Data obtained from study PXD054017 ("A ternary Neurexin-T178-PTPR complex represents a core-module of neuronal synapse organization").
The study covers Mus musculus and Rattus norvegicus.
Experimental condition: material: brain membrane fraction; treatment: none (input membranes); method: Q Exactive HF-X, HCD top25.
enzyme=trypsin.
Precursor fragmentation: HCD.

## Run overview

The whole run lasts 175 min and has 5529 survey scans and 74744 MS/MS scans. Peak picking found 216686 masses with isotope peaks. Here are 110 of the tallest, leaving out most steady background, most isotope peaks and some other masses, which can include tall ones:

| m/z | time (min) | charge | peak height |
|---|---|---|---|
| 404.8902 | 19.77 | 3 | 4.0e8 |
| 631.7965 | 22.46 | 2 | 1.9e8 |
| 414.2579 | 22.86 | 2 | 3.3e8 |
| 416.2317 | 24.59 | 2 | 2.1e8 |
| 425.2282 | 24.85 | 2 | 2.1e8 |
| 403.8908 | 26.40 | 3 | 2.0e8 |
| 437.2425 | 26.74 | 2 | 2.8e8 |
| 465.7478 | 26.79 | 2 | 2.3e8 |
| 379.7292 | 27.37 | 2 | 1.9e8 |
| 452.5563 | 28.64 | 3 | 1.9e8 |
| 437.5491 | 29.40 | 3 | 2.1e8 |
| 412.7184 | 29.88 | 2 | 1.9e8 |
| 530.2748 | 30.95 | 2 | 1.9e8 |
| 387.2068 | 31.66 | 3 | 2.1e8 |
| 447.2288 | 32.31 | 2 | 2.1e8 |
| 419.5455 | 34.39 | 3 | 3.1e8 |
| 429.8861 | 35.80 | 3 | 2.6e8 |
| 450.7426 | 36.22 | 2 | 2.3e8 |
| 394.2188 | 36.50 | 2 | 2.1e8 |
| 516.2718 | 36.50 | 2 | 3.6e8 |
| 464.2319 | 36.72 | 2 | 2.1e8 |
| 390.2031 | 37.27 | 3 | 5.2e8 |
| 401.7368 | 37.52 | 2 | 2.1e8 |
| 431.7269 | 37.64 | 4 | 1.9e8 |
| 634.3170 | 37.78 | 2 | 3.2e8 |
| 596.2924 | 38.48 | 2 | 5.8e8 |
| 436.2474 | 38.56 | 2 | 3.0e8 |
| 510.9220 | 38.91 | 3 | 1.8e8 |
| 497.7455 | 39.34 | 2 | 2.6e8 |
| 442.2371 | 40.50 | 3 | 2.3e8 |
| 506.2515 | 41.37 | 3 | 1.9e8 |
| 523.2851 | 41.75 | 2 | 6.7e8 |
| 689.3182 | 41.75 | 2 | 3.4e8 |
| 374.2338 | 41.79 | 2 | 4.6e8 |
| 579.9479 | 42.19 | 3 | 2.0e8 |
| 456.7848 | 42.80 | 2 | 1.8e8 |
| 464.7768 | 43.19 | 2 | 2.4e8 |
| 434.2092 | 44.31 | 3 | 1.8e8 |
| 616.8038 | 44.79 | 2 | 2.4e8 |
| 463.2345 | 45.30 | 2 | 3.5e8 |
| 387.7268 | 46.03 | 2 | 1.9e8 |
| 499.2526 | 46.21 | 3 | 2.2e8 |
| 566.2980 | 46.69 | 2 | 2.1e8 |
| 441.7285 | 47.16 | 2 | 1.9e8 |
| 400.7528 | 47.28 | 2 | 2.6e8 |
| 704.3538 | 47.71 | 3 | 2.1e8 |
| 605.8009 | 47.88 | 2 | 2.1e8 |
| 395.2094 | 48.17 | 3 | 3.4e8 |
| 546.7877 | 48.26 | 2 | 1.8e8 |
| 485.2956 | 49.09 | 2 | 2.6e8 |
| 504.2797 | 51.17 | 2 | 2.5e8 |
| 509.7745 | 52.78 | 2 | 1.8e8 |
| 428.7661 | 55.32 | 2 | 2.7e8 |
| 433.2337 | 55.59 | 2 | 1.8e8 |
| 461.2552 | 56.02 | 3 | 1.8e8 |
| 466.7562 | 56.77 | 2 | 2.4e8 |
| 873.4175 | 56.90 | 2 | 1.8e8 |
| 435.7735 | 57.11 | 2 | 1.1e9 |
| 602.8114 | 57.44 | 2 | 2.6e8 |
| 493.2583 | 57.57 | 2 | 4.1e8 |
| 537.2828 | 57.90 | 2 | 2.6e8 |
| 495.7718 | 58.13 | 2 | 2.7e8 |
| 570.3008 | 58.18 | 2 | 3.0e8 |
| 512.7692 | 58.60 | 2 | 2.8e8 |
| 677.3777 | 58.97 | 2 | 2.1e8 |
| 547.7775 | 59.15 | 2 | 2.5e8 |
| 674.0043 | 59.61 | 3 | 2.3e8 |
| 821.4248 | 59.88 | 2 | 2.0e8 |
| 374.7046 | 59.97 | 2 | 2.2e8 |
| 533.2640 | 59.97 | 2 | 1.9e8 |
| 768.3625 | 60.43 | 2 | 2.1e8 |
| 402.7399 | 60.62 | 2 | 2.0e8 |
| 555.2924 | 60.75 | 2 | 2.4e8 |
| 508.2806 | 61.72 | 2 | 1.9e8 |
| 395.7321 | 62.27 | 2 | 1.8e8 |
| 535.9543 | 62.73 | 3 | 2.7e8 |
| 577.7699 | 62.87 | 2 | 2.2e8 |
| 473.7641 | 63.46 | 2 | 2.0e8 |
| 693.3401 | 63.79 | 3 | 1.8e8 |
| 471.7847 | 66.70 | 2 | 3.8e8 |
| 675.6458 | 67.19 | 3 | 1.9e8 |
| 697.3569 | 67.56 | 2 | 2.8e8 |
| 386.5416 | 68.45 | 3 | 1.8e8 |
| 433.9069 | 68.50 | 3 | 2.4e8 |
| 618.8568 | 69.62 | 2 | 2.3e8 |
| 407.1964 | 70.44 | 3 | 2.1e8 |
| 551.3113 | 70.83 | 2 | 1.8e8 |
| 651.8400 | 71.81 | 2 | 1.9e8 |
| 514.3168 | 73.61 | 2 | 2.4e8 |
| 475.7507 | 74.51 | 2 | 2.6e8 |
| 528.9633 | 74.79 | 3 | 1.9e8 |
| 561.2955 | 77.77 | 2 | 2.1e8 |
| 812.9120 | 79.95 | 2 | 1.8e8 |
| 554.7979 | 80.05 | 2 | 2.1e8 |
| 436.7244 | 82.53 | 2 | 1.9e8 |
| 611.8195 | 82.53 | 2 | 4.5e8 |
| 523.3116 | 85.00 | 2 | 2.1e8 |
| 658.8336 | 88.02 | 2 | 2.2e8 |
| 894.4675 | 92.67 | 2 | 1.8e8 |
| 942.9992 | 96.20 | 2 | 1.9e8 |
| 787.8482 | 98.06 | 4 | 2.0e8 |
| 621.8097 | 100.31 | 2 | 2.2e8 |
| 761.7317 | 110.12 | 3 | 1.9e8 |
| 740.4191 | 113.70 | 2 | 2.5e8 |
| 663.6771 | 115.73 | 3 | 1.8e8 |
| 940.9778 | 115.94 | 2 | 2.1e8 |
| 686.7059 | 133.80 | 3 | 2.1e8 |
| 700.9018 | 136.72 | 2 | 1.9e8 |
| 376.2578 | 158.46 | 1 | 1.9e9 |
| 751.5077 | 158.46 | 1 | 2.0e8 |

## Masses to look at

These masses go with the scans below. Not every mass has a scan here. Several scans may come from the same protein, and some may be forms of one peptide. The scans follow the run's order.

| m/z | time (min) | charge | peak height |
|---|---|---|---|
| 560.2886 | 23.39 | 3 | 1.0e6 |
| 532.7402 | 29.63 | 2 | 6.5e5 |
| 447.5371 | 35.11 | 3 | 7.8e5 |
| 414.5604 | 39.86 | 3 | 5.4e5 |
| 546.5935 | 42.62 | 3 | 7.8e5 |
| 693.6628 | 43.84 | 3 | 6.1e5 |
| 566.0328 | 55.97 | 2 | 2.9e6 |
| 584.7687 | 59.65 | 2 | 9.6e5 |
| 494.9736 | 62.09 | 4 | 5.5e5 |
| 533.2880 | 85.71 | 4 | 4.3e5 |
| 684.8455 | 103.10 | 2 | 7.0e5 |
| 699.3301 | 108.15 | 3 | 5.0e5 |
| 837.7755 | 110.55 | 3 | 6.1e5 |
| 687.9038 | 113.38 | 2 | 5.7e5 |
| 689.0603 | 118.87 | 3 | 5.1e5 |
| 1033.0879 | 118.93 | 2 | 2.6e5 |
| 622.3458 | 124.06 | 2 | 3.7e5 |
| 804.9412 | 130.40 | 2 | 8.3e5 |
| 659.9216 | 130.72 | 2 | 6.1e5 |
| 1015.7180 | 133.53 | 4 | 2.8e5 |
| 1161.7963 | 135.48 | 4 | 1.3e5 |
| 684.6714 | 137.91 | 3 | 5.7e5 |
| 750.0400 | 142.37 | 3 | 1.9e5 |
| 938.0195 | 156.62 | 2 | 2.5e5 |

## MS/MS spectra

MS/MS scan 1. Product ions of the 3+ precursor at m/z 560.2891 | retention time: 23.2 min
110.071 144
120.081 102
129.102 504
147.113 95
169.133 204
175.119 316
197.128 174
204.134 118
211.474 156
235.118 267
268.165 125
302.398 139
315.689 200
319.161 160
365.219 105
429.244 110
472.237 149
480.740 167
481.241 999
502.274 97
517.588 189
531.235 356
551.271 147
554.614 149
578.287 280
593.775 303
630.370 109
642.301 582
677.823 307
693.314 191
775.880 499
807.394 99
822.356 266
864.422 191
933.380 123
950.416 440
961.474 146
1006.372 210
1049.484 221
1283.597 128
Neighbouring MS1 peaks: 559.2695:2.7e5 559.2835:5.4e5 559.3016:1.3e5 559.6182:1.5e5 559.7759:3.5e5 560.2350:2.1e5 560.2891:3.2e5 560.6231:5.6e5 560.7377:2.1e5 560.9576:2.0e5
Fragment assignments: 175.12 y1 +R | 578.29 y5 | 693.31 y6 +D | 822.36 y7 +E | 950.42 y8 +Q | 1049.48 y9 +V | 593.78 y10^2 +H | 1283.60 y11 +P | 642.30 y11^2 | 677.82 y12^2 +A | 775.88 y14^2 +PV | 517.59 y14^3 | 630.37 b6 | 315.69 b6^2 | 365.22 b7^2 +V | 933.38 y8-NH3 | 554.61 parent-NH3^3 | 169.13 internal PV-CO | 197.13 internal PV | 235.12 internal PH | 268.17 internal PVA | 502.27 internal PVAPH | 110.07 immonium H
Possible identities:
#1 KPVAPHVQEDSSTQR | near certain, 99%
Source protein: Receptor tyrosine-protein kinase erbB-4 (Erbb4, Q61527)

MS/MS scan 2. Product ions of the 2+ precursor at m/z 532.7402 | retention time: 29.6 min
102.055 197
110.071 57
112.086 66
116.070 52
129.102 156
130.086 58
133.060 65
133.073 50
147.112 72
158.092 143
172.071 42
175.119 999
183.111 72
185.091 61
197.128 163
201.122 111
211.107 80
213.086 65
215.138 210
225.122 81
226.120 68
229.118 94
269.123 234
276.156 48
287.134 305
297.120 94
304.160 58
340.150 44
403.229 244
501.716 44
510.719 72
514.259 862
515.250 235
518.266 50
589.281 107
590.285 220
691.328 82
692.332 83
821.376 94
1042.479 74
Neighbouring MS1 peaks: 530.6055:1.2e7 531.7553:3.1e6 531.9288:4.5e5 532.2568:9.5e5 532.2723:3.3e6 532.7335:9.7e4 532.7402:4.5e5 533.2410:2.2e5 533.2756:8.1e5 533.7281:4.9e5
Fragment assignments: nothing assigned
Possible identities: unassigned

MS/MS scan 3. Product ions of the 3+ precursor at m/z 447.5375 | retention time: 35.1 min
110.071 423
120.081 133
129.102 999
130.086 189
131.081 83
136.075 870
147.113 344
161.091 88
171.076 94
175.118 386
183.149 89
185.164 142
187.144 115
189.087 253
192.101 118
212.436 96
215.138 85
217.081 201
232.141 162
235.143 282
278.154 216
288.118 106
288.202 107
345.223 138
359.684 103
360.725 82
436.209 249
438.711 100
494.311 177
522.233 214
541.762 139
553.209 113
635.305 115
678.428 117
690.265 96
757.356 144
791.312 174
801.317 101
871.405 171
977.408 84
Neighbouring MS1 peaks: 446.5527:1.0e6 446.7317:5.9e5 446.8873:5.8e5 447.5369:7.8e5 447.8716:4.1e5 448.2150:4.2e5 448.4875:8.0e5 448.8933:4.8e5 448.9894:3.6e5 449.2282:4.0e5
Fragment assignments: 147.11 y1 +K | 278.15 y2 +M | 553.21 y4 +C[Carbamidomethyl]D | 690.27 y5 +H | 791.31 y6 +T | 977.41 y8 +SV | 129.10 y1-H2O | 130.09 y1-NH3 | 235.14 a2 | 110.07 immonium H | 136.08 immonium Y
Possible identities:
#1 VYTSVTHC[Carbamidomethyl]DMK | near certain, 99%
Source protein: NACHT and WD repeat domain-containing protein 2 (Nwd2, Q6P5U7)

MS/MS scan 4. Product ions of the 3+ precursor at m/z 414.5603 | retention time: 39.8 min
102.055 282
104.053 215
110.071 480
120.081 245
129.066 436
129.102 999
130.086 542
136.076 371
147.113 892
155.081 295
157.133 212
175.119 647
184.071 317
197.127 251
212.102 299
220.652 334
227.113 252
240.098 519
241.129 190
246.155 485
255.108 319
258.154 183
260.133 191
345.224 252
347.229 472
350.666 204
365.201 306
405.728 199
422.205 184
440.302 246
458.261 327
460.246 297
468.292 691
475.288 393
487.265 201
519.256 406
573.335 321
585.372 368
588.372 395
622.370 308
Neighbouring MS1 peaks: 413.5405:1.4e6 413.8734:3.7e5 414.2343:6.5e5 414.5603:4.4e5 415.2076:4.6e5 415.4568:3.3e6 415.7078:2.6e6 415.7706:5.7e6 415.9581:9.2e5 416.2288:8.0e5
Fragment assignments: 147.11 y1 +K | 422.21 y4 +SGM | 519.26 y5 +P | 260.13 y5^2 | 258.15 b2 +TR | 468.29 b4 +PL | 622.37 b6 +PG | 129.10 y1-H2O | 130.09 y1-NH3 | 241.13 b2-NH3 | 440.30 a4 | 104.05 immonium M
Possible identities:
#1 TRPLPGTPSGMK | near certain, 99%
Source protein: Cytospin-B (Specc1, Q5SXY1)

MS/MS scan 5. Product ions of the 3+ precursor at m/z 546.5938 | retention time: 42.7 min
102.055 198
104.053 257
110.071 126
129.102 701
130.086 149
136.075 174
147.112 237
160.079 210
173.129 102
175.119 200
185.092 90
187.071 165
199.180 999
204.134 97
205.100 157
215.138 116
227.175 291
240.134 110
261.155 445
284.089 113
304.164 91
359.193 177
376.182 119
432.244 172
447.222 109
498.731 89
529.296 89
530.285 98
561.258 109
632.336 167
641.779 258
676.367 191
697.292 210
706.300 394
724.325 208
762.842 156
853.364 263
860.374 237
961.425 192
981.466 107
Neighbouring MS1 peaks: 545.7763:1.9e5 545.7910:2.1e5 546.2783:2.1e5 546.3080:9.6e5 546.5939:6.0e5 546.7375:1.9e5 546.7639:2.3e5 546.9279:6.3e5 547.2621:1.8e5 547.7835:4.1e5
Fragment assignments: 147.11 y1 +K | 204.13 y2 +G | 261.16 y3 +G | 376.18 y4 +D | 447.22 y5 +A | 561.26 y6 +N | 724.33 y7 +Y | 853.36 y8 +E | 981.47 y9 +K | 641.78 y12^2 +GDE | 706.30 y13^2 +E | 762.84 y14^2 +L | 227.18 b2 +LL | 129.10 y1-H2O | 130.09 y1-NH3 | 697.29 y13-H2O^2 | 199.18 a2 | 187.07 internal EG | 102.06 immonium E | 136.08 immonium Y
Possible identities:
#1 LLEGDEKEYNADGGK | near certain, 99%
Source protein: Receptor tyrosine-protein kinase erbB-4 (Erbb4, Q61527)

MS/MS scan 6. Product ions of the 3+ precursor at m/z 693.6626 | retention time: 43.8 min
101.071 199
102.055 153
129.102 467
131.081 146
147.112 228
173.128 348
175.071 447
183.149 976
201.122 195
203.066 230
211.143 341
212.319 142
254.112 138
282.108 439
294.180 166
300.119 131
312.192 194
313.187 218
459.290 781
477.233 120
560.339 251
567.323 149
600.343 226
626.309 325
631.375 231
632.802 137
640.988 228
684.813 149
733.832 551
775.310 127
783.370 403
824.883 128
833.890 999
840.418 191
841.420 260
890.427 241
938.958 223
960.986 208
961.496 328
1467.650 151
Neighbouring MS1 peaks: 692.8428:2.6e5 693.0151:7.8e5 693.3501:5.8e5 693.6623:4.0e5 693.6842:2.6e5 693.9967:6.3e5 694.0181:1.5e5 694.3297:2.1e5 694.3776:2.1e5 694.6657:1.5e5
Fragment assignments: 147.11 y1 +K | 459.29 y4 +PSK | 560.34 y5 +T | 631.38 y6 +A | 961.50 y9 +SNE | 632.80 y12^2 +SSE | 733.83 y14^2 +SD | 783.37 y15^2 +V | 833.89 y16^2 +T | 890.43 y17^2 +I | 938.96 y18^2 +P | 626.31 y18^3 | 203.07 b2 +DS | 300.12 b3 +P | 129.10 y1-H2O | 824.88 y16-H2O^2 | 282.11 b3-H2O | 175.07 a2 | 173.13 internal TV-CO | 183.15 internal PI-CO | 201.12 internal TV | 211.14 internal PI | 294.18 internal PIT-H2O | 312.19 internal PIT | 313.19 internal PSK | 102.06 immonium E
Possible identities:
#1 DSPITVSDSSESNEATPSKK | near certain, 99%
Source protein: NACHT and WD repeat domain-containing protein 2 (Nwd2, Q6P5U7)

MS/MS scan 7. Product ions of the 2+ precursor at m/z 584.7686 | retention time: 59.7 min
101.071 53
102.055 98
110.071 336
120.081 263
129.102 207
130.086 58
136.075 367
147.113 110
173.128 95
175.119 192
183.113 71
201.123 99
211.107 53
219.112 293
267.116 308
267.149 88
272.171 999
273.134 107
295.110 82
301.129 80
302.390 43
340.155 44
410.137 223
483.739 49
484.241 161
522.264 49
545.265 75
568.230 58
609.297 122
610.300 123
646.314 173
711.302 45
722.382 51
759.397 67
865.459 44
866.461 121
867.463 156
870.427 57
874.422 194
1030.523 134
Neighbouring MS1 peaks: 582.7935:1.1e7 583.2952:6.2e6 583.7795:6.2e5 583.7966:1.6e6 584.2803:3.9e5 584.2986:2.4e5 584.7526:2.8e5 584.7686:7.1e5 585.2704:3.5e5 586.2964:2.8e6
Fragment assignments: 175.12 y1 +R | 272.17 y2 +P | 545.27 y5 +GTD | 273.13 y5^2 | 646.31 y6 +T | 759.40 y7 +I | 874.42 y8 +D | 295.11 b2 +YM | 410.14 b3 +D | 267.12 a2 | 136.08 immonium Y
Possible identities:
#1 YMDITGTDPR | near certain, 99%
Source protein: NACHT and WD repeat domain-containing protein 2 (Nwd2, Q6P5U7)

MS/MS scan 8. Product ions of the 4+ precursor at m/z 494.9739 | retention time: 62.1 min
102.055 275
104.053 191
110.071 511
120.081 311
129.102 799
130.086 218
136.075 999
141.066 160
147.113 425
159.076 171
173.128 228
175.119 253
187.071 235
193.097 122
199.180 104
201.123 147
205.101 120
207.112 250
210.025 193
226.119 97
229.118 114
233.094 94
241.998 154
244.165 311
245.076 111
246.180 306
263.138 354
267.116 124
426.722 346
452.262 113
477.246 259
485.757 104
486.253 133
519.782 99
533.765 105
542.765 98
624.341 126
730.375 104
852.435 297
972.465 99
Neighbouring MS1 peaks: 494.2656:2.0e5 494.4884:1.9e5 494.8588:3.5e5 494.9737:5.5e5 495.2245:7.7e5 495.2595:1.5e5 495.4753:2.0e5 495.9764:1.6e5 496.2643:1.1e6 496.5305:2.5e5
Fragment assignments: 147.11 y1 +K | 244.17 y2 +P | 624.34 y5 +HDK | 852.44 y7 +PM | 426.72 y7^2 | 477.25 y8^2 +T | 542.77 y9^2 +M | 187.07 b2 +GE | 129.10 y1-H2O | 130.09 y1-NH3 | 533.77 y9-H2O^2 | 159.08 a2 | 201.12 internal LD-CO | 205.10 internal MT-CO | 229.12 internal LD | 233.09 internal MT | 245.08 internal DE | 102.06 immonium E | 104.05 immonium M | 110.07 immonium H | 136.08 immonium Y
Possible identities:
#1 GELDEEGYMTPMHDKPK | very likely, 90%
Source protein: Receptor tyrosine-protein kinase erbB-4 (Erbb4, Q61527)

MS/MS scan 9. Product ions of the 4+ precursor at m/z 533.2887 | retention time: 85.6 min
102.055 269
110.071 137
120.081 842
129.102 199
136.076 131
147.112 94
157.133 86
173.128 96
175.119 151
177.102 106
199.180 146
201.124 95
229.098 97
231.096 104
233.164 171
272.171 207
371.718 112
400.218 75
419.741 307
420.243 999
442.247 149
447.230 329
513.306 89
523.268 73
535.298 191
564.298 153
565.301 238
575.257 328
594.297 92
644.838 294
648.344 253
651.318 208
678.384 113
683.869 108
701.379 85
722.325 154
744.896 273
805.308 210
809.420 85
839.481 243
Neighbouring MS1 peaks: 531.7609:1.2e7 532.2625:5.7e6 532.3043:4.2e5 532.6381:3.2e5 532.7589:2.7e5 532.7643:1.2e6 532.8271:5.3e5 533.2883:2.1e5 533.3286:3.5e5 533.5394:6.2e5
Fragment assignments: 175.12 y1 +R | 447.23 y4 +GNT | 594.30 y5 +F | 651.32 y6 +G | 523.27 y10^2 | 644.84 y12^2 +SR | 701.38 y13^2 +L | 744.90 y14^2 +S | 809.42 y15^2 +E | 400.22 b4 | 513.31 b5 +L | 683.87 b13^2 | 102.06 immonium E | 120.08 immonium F
Possible identities:
#1 KSPSLESLSRPPSLGFGNTR | near certain, 99%
Source protein: Cytospin-B (Specc1, Q5SXY1)

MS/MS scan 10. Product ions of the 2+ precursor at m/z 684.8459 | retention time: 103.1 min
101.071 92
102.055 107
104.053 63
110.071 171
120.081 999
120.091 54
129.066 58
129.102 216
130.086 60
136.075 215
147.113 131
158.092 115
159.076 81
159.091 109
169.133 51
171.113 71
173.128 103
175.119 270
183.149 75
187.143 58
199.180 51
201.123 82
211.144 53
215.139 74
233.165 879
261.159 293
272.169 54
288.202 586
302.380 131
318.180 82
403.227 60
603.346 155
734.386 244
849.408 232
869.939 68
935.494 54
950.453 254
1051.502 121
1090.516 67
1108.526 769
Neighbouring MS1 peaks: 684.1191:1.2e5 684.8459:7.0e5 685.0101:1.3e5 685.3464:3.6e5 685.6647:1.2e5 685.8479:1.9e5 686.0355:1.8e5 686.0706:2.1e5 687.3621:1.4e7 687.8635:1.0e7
Fragment assignments: 175.12 y1 +R | 288.20 y2 +L | 403.23 y3 +D | 603.35 y5 +SI | 734.39 y6 +M | 849.41 y7 +D | 950.45 y8 +T | 1051.50 y9 +T | 1108.53 y10 +G | 261.16 b2 +FL | 318.18 b3 +G | 158.09 y1-NH3 | 1090.52 y10-H2O | 233.17 a2 | 159.08 internal GT | 171.11 internal LG | 173.13 internal SI-CO | 201.12 internal SI | 104.05 immonium M | 120.08 immonium F
Possible identities:
#1 FLGTTDMSIDLR | near certain, 99%
Source protein: NACHT and WD repeat domain-containing protein 2 (Nwd2, Q6P5U7)

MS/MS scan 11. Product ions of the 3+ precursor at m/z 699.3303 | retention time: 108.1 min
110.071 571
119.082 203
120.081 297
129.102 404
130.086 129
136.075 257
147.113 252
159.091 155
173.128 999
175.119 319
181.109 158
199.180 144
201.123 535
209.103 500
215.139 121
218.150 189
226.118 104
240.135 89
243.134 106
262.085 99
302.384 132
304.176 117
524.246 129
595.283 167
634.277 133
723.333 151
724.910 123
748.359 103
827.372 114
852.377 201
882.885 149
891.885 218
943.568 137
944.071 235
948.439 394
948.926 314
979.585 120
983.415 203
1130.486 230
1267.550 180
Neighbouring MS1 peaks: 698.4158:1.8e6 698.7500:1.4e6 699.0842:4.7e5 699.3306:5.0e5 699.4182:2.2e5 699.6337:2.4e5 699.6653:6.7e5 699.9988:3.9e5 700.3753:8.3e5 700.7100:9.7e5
Fragment assignments: 175.12 y1 +R | 524.25 y4 +SFD | 595.28 y5 +A | 723.33 y6 +Q | 852.38 y7 +E | 983.42 y8 +M | 1130.49 y9 +F | 1267.55 y10 +H | 634.28 y10^2 | 827.37 y13^2 +EEK | 891.89 y14^2 +E | 948.44 y15^2 +L | 201.12 b2 +SL | 882.89 y14-H2O^2 | 173.13 a2 | 215.14 internal LE-CO | 243.13 internal LE | 110.07 immonium H | 120.08 immonium F | 948.93 y15^2 M+1
Possible identities:
#1 SLLEEEKHFMEQASFDR | near certain, 99%
Source protein: NACHT and WD repeat domain-containing protein 2 (Nwd2, Q6P5U7)

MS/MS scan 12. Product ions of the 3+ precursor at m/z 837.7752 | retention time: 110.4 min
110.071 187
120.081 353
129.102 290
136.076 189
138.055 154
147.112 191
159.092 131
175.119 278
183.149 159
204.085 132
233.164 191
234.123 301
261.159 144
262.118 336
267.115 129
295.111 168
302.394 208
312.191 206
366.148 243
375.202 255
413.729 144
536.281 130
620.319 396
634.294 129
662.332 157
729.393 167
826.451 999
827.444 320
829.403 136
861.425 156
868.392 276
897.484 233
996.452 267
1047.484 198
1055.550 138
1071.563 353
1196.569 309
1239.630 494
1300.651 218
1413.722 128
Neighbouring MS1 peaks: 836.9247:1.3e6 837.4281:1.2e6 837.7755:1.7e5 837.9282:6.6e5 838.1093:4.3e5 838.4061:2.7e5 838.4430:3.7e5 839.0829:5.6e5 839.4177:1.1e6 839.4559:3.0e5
Fragment assignments: 175.12 y1 +R | 729.39 y6 | 826.45 y7 +P | 413.73 y7^2 | 897.48 y8 +A | 1055.55 y10 +GT | 1239.63 y12 +PS | 620.32 y12^2 | 261.16 b2 +FL | 662.33 y13-NH3^2 | 233.16 a2 | 312.19 internal PLT | 120.08 immonium F | 827.44 y7 M+1
Possible identities:
#1 FLETELVEPLTPSGTAPNQAQLR | very likely, 90%
Source protein: Receptor tyrosine-protein kinase erbB-4 (Erbb4, Q61527)

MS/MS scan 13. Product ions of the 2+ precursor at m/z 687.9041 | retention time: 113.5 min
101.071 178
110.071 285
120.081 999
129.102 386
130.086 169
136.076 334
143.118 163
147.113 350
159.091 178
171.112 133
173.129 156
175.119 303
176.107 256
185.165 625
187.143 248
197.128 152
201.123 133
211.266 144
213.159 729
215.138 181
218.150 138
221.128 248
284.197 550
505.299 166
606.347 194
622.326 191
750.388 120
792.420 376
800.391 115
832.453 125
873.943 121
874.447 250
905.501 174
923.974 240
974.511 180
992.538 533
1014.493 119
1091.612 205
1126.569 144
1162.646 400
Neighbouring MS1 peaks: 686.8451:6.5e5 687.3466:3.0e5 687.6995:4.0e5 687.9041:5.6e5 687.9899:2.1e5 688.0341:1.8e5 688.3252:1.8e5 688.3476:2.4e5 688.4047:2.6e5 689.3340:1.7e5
Fragment assignments: 147.11 y1 +K | 505.30 y5 | 606.35 y6 +T | 792.42 y7 +W | 905.50 y8 +L | 992.54 y9 +S | 1091.61 y10 +V | 1162.65 y11 +A | 213.16 b2 +VL | 284.20 b3 +A | 129.10 y1-H2O | 130.09 y1-NH3 | 185.17 a2 | 143.12 internal AV-CO | 171.11 internal AV | 173.13 internal SL-CO | 187.14 internal IT-CO | 197.13 internal IT-H2O | 201.12 internal SL | 215.14 internal IT | 159.09 immonium W
Possible identities:
#1 VLAVSLWTGSITK | near certain, 99%
Source protein: NACHT and WD repeat domain-containing protein 2 (Nwd2, Q6P5U7)

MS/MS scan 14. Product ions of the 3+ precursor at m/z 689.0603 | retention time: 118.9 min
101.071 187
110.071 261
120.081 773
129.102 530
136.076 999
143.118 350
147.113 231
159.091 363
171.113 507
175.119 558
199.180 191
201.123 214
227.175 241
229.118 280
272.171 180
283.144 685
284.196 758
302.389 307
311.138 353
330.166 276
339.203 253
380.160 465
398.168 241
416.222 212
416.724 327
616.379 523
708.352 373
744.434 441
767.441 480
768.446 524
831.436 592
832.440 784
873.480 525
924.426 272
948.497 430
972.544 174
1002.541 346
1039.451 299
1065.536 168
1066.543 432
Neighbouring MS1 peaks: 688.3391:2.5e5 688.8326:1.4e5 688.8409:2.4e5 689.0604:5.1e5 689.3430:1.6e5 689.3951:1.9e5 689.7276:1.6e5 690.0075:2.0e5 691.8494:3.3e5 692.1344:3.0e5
Fragment assignments: 175.12 y1 +R | 616.38 y6 | 744.43 y7 +Q | 873.48 y8 +E | 972.54 y9 +V | 171.11 b2 +AV | 284.20 b3 +L | 143.12 a2 | 339.20 internal PLQ | 101.07 immonium Q
Possible identities:
#1 AVLLPLQGETAVEQGGTLLR | very likely, 90%
Source protein: Isoform 4 of Microtubule-actin cross-linking factor 1, isoforms 1/2/3/4 (Macf1, Q9QXZ0-4)

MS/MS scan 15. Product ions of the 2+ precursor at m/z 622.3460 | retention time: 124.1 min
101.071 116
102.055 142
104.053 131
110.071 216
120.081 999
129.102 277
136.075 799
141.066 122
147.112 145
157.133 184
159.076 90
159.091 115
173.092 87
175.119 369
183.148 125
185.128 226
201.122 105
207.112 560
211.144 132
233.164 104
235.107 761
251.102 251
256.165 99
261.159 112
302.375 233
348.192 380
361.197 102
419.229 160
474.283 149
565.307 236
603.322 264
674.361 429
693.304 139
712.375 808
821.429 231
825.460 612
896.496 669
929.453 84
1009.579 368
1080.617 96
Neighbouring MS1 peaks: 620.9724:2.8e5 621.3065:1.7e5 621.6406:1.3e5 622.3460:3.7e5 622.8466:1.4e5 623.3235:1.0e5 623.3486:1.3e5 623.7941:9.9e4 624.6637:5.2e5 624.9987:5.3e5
Fragment assignments: 175.12 y1 +R | 565.31 y4 +LNY | 712.38 y5 +F | 825.46 y6 +I | 896.50 y7 +A | 1009.58 y8 +L | 1080.62 y9 +A | 235.11 b2 +YA | 348.19 b3 +L | 419.23 b4 +A | 207.11 a2 | 157.13 internal AL-CO | 185.13 internal AL | 233.16 internal IF-CO | 256.17 internal ALA | 261.16 internal IF | 120.08 immonium F | 136.08 immonium Y
Possible identities:
#1 YALAIFLNYR | near certain, 99%
Source protein: Receptor tyrosine-protein kinase erbB-4 (Erbb4, Q61527)

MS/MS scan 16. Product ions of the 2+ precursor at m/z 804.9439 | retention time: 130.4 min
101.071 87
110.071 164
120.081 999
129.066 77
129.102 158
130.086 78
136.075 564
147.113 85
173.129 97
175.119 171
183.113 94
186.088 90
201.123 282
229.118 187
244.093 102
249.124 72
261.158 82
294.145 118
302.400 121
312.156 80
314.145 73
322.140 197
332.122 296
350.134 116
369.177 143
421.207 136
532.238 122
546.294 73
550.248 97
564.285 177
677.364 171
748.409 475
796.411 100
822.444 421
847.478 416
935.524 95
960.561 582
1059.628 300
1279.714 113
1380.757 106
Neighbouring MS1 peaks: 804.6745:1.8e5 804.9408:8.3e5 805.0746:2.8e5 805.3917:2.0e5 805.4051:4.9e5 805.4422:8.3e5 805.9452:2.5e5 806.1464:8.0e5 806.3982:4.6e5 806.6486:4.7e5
Fragment assignments: 175.12 y1 +R | 564.29 y4 +NQF | 748.41 y6 +AL | 847.48 y7 +V | 960.56 y8 +L | 1059.63 y9 +V | 1279.71 y11 +GY | 1380.76 y12 +T | 229.12 b2 +EV | 550.25 b5 +TGY | 312.16 b3-H2O | 369.18 b4-H2O | 532.24 b5-H2O | 201.12 a2 | 322.14 internal TGY | 421.21 internal VTGY | 101.07 immonium Q | 120.08 immonium F | 136.08 immonium Y
Possible identities:
#1 EVTGYVLVALNQFR | near certain, 99%
Source protein: Receptor tyrosine-protein kinase erbB-4 (Erbb4, Q61527)

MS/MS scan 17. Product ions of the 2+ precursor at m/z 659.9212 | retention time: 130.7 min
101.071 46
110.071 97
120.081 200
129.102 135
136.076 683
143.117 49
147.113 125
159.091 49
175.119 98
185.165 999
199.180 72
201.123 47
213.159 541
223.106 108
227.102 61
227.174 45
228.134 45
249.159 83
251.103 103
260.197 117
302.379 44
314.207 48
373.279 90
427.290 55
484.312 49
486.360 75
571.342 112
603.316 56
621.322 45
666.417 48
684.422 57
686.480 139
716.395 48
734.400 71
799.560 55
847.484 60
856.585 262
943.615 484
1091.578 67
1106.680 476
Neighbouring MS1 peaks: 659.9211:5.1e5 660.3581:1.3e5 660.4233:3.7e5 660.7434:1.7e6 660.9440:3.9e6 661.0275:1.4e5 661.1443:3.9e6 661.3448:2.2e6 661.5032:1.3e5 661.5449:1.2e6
Fragment assignments: 147.11 y1 +K | 260.20 y2 +L | 373.28 y3 +I | 486.36 y4 +L | 686.48 y6 +SL | 799.56 y7 +L | 856.59 y8 +G | 943.62 y9 +S | 1106.68 y10 +Y | 213.16 b2 +VL | 129.10 y1-H2O | 185.17 a2 | 199.18 internal LL-CO | 201.12 internal LS | 223.11 internal YS-CO | 227.17 internal LL | 251.10 internal YS | 314.21 internal LSL | 427.29 internal LSLL | 136.08 immonium Y
Possible identities:
#1 VLYSGLSLLILK | near certain, 99%
Source protein: Receptor tyrosine-protein kinase erbB-4 (Erbb4, Q61527)

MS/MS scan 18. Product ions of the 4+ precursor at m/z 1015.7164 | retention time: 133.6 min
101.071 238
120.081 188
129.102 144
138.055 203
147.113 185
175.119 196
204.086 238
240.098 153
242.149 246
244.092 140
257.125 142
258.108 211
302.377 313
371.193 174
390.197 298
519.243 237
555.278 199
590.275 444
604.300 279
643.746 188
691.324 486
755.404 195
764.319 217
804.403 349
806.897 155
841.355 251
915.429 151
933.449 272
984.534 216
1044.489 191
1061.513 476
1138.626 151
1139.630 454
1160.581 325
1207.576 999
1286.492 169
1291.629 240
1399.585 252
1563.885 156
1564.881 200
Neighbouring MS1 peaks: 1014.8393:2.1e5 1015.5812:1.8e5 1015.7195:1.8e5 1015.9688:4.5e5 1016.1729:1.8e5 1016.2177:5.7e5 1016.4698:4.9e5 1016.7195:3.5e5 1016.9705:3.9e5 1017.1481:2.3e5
Fragment assignments: 147.11 y1 +K | 390.20 y3 +NE | 519.24 y4 +E | 590.28 y5 +A | 691.32 y6 +T | 804.40 y7 +L | 933.45 y8 +E | 1061.51 y9 +Q | 1160.58 y10 +V | 1291.63 y11 +M | 1286.49 b11 | 643.75 b11^2 | 1399.59 b12 +L | 764.32 b13^2 +Q | 129.10 y1-H2O | 915.43 y8-H2O | 1044.49 y9-NH3 | 841.36 b15-H2O^2 | 240.10 internal QE-H2O | 242.15 internal LQ | 244.09 internal EN | 257.13 internal QQ | 258.11 internal QE | 371.19 internal ELQ | 101.07 immonium Q
Possible identities:
#1 MEENQHSTAEELQATLQELSDQQQMVQELTAENEK | very likely, 90%
Source protein: Cytospin-B (Specc1, Q5SXY1)

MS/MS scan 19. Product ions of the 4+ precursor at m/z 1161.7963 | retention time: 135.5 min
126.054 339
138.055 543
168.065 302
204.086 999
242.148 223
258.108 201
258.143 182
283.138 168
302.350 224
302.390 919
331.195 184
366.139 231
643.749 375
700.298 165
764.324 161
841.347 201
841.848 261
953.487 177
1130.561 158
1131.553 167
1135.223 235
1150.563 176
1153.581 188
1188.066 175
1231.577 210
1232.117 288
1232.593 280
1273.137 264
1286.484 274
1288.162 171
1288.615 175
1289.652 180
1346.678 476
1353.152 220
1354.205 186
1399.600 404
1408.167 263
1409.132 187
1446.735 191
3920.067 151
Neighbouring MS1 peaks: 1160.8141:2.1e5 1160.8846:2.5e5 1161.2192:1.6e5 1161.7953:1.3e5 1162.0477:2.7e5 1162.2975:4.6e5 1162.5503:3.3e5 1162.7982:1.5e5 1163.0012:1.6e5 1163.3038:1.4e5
Relative to scan 18, this peptide measures about 584.32 Da heavier. The peaks in common include that scan's b11, b11^2, b12 and b13^2.
Fragment assignments: 1130.56 y19^2 | 1188.07 y20^2 +D | 1231.58 y21^2 +S | 1288.16 y22^2 +L | 1286.48 b11 | 643.75 b11^2 | 1399.60 b12 +L | 700.30 b12^2 | 764.32 b13^2 +Q | 258.14 y2-H2O | 1408.17 y24-NH3^2 | 841.35 b15-H2O^2 | 841.85 b15-NH3^2
Possible identities:
#1 MEENQHSTAEELQATLQELSDQQQMVQELTAENEKLVDEK | toss-up, 60%
Source protein: Cytospin-B (Specc1, Q5SXY1), if the peptide is right

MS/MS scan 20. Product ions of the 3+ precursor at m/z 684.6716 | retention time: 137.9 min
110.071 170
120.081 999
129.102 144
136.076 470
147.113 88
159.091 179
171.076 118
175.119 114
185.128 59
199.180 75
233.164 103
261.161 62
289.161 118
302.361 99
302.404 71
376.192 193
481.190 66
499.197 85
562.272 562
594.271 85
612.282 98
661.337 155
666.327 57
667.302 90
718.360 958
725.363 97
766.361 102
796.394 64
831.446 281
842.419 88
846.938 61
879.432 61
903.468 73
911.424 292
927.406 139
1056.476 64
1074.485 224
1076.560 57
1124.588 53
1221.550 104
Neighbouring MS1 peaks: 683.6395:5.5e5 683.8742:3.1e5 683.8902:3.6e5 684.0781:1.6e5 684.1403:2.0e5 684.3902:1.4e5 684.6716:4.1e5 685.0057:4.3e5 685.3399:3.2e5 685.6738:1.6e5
Fragment assignments: 175.12 y1 +R | 289.16 y3 +GG | 376.19 y4 +S | 562.27 y5 +W | 661.34 y6 +V | 718.36 y7 +G | 831.45 y8 +L | 499.20 b4 | 612.28 b5 +I | 725.36 b6 +L | 796.39 b7 +A | 911.42 b8 +D | 1074.49 b9 +Y | 1221.55 b10 +F | 481.19 b4-H2O | 594.27 b5-H2O | 1056.48 b9-H2O | 185.13 internal LA | 233.16 internal FL-CO | 261.16 internal FL | 110.07 immonium H | 120.08 immonium F | 136.08 immonium Y | 159.09 immonium W
Possible identities:
#1 EMHTILADYFLGVWSGGR | near certain, 99%
Source protein: NACHT and WD repeat domain-containing protein 2 (Nwd2, Q6P5U7)

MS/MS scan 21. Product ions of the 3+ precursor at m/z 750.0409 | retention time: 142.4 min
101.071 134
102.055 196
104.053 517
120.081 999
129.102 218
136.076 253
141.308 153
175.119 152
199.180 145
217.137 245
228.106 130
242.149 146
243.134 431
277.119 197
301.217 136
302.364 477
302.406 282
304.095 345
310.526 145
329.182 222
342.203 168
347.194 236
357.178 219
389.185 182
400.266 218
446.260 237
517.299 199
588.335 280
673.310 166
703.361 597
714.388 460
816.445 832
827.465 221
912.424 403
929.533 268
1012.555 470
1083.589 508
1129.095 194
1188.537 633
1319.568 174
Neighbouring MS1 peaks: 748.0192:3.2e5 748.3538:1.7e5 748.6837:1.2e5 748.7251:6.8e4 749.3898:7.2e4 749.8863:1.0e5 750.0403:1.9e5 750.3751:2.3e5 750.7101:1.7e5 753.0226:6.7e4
Fragment assignments: 347.19 y3 +EAK | 446.26 y4 +V | 517.30 y5 +A | 588.34 y6 +A | 703.36 y7 +D | 816.45 y8 +L | 929.53 y9 +I | 912.42 b9 | 1188.54 b11 +FE | 1319.57 b12 +M | 129.10 y1-H2O | 329.18 y3-H2O | 242.15 internal AAV | 277.12 internal EF | 342.20 internal ILD | 357.18 internal DAAV | 102.06 immonium E | 104.05 immonium M | 120.08 immonium F
Possible identities:
#1 IPGEVEASEFEMILDAAVEAK | very likely, 90%
Source protein: NACHT and WD repeat domain-containing protein 2 (Nwd2, Q6P5U7)

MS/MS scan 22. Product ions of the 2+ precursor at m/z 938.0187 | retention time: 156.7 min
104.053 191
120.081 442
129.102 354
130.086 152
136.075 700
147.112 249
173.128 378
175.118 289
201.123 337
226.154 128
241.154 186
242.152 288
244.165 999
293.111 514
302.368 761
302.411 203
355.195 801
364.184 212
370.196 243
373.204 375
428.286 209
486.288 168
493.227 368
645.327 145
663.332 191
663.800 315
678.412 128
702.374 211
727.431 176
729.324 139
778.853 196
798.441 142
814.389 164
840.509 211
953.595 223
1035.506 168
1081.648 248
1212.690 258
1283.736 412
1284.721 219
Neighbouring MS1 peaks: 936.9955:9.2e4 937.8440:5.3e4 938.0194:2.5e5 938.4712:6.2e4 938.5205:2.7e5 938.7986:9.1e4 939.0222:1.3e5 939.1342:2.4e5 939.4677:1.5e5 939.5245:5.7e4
Fragment assignments: 147.11 y1 +K | 244.17 y2 +P | 373.20 y3 +E | 486.29 y4 +L | 727.43 y6 +QI | 840.51 y7 +L | 953.60 y8 +L | 1081.65 y9 +Q | 1212.69 y10 +M | 1283.74 y11 +A | 201.12 b2 +SI | 364.18 b3 +Y | 493.23 b4 +E | 663.33 b6 +VA | 1035.51 b9 +MQL | 129.10 y1-H2O | 130.09 y1-NH3 | 226.15 y2-H2O | 355.20 y3-H2O | 645.33 b6-H2O | 173.13 a2 | 242.15 internal QL | 293.11 internal YE | 104.05 immonium M | 136.08 immonium Y | 1284.72 y11 M+1
Possible identities:
#1 SIYEVAMQLLQILEPK | near certain, 99%
Source protein: FRY like transcription coactivator (Fryl, F8VQ05)

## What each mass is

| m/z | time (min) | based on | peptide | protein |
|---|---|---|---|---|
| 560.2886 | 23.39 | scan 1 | KPVAPHVQEDSSTQR | Erbb4 |
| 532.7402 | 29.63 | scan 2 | unassigned | - |
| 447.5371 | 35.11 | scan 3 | VYTSVTHC[Carbamidomethyl]DMK | Nwd2 |
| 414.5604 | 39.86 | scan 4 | TRPLPGTPSGMK | Specc1 |
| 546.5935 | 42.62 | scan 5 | LLEGDEKEYNADGGK | Erbb4 |
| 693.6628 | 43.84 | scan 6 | DSPITVSDSSESNEATPSKK | Nwd2 |
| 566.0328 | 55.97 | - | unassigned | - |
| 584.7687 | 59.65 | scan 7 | YMDITGTDPR | Nwd2 |
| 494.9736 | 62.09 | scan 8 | GELDEEGYMTPMHDKPK | Erbb4 |
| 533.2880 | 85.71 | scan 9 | KSPSLESLSRPPSLGFGNTR | Specc1 |
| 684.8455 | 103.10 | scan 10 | FLGTTDMSIDLR | Nwd2 |
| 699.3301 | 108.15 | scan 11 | SLLEEEKHFMEQASFDR | Nwd2 |
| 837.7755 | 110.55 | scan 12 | FLETELVEPLTPSGTAPNQAQLR | Erbb4 |
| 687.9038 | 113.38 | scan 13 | VLAVSLWTGSITK | Nwd2 |
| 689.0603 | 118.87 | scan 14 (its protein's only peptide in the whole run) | AVLLPLQGETAVEQGGTLLR | Macf1 (rests on one peptide) |
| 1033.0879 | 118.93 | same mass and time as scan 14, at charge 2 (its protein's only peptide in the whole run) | AVLLPLQGETAVEQGGTLLR | Macf1 (rests on one peptide) |
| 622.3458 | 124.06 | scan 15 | YALAIFLNYR | Erbb4 |
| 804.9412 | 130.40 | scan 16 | EVTGYVLVALNQFR | Erbb4 |
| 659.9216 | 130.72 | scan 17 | VLYSGLSLLILK | Erbb4 |
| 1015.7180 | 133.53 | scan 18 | MEENQHSTAEELQATLQELSDQQQMVQELTAENEK | Specc1 |
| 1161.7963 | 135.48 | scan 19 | MEENQHSTAEELQATLQELSDQQQMVQELTAENEKLVDEK (uncertain) | Specc1, if the peptide is right |
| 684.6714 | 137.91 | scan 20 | EMHTILADYFLGVWSGGR | Nwd2 |
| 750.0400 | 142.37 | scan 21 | IPGEVEASEFEMILDAAVEAK | Nwd2 |
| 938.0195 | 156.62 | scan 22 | SIYEVAMQLLQILEPK | Fryl |

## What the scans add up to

- Scans 1, 5, 8, 12, 15, 16 and 17: 7 peptides of Receptor tyrosine-protein kinase erbB-4 (Erbb4, Q61527). These scans cover residues 82-95, 115-124, 427-438, 689-711, 867-881, 1113-1127 and 1143-1159 of its 1308 residues.
- Scans 3, 6, 7, 10, 11, 13, 20 and 21: 8 peptides of NACHT and WD repeat domain-containing protein 2 (Nwd2, Q6P5U7). These scans cover residues 131-151, 278-287, 317-327, 453-464, 754-771, 792-808, 1459-1471 and 1700-1719 of its 1742 residues.
- Scans 4, 9 and 18: 3 peptides of Cytospin-B (Specc1, Q5SXY1). These scans cover residues 22-33, 379-413 and 911-930 of its 1067 residues. Scan 19 may belong here too.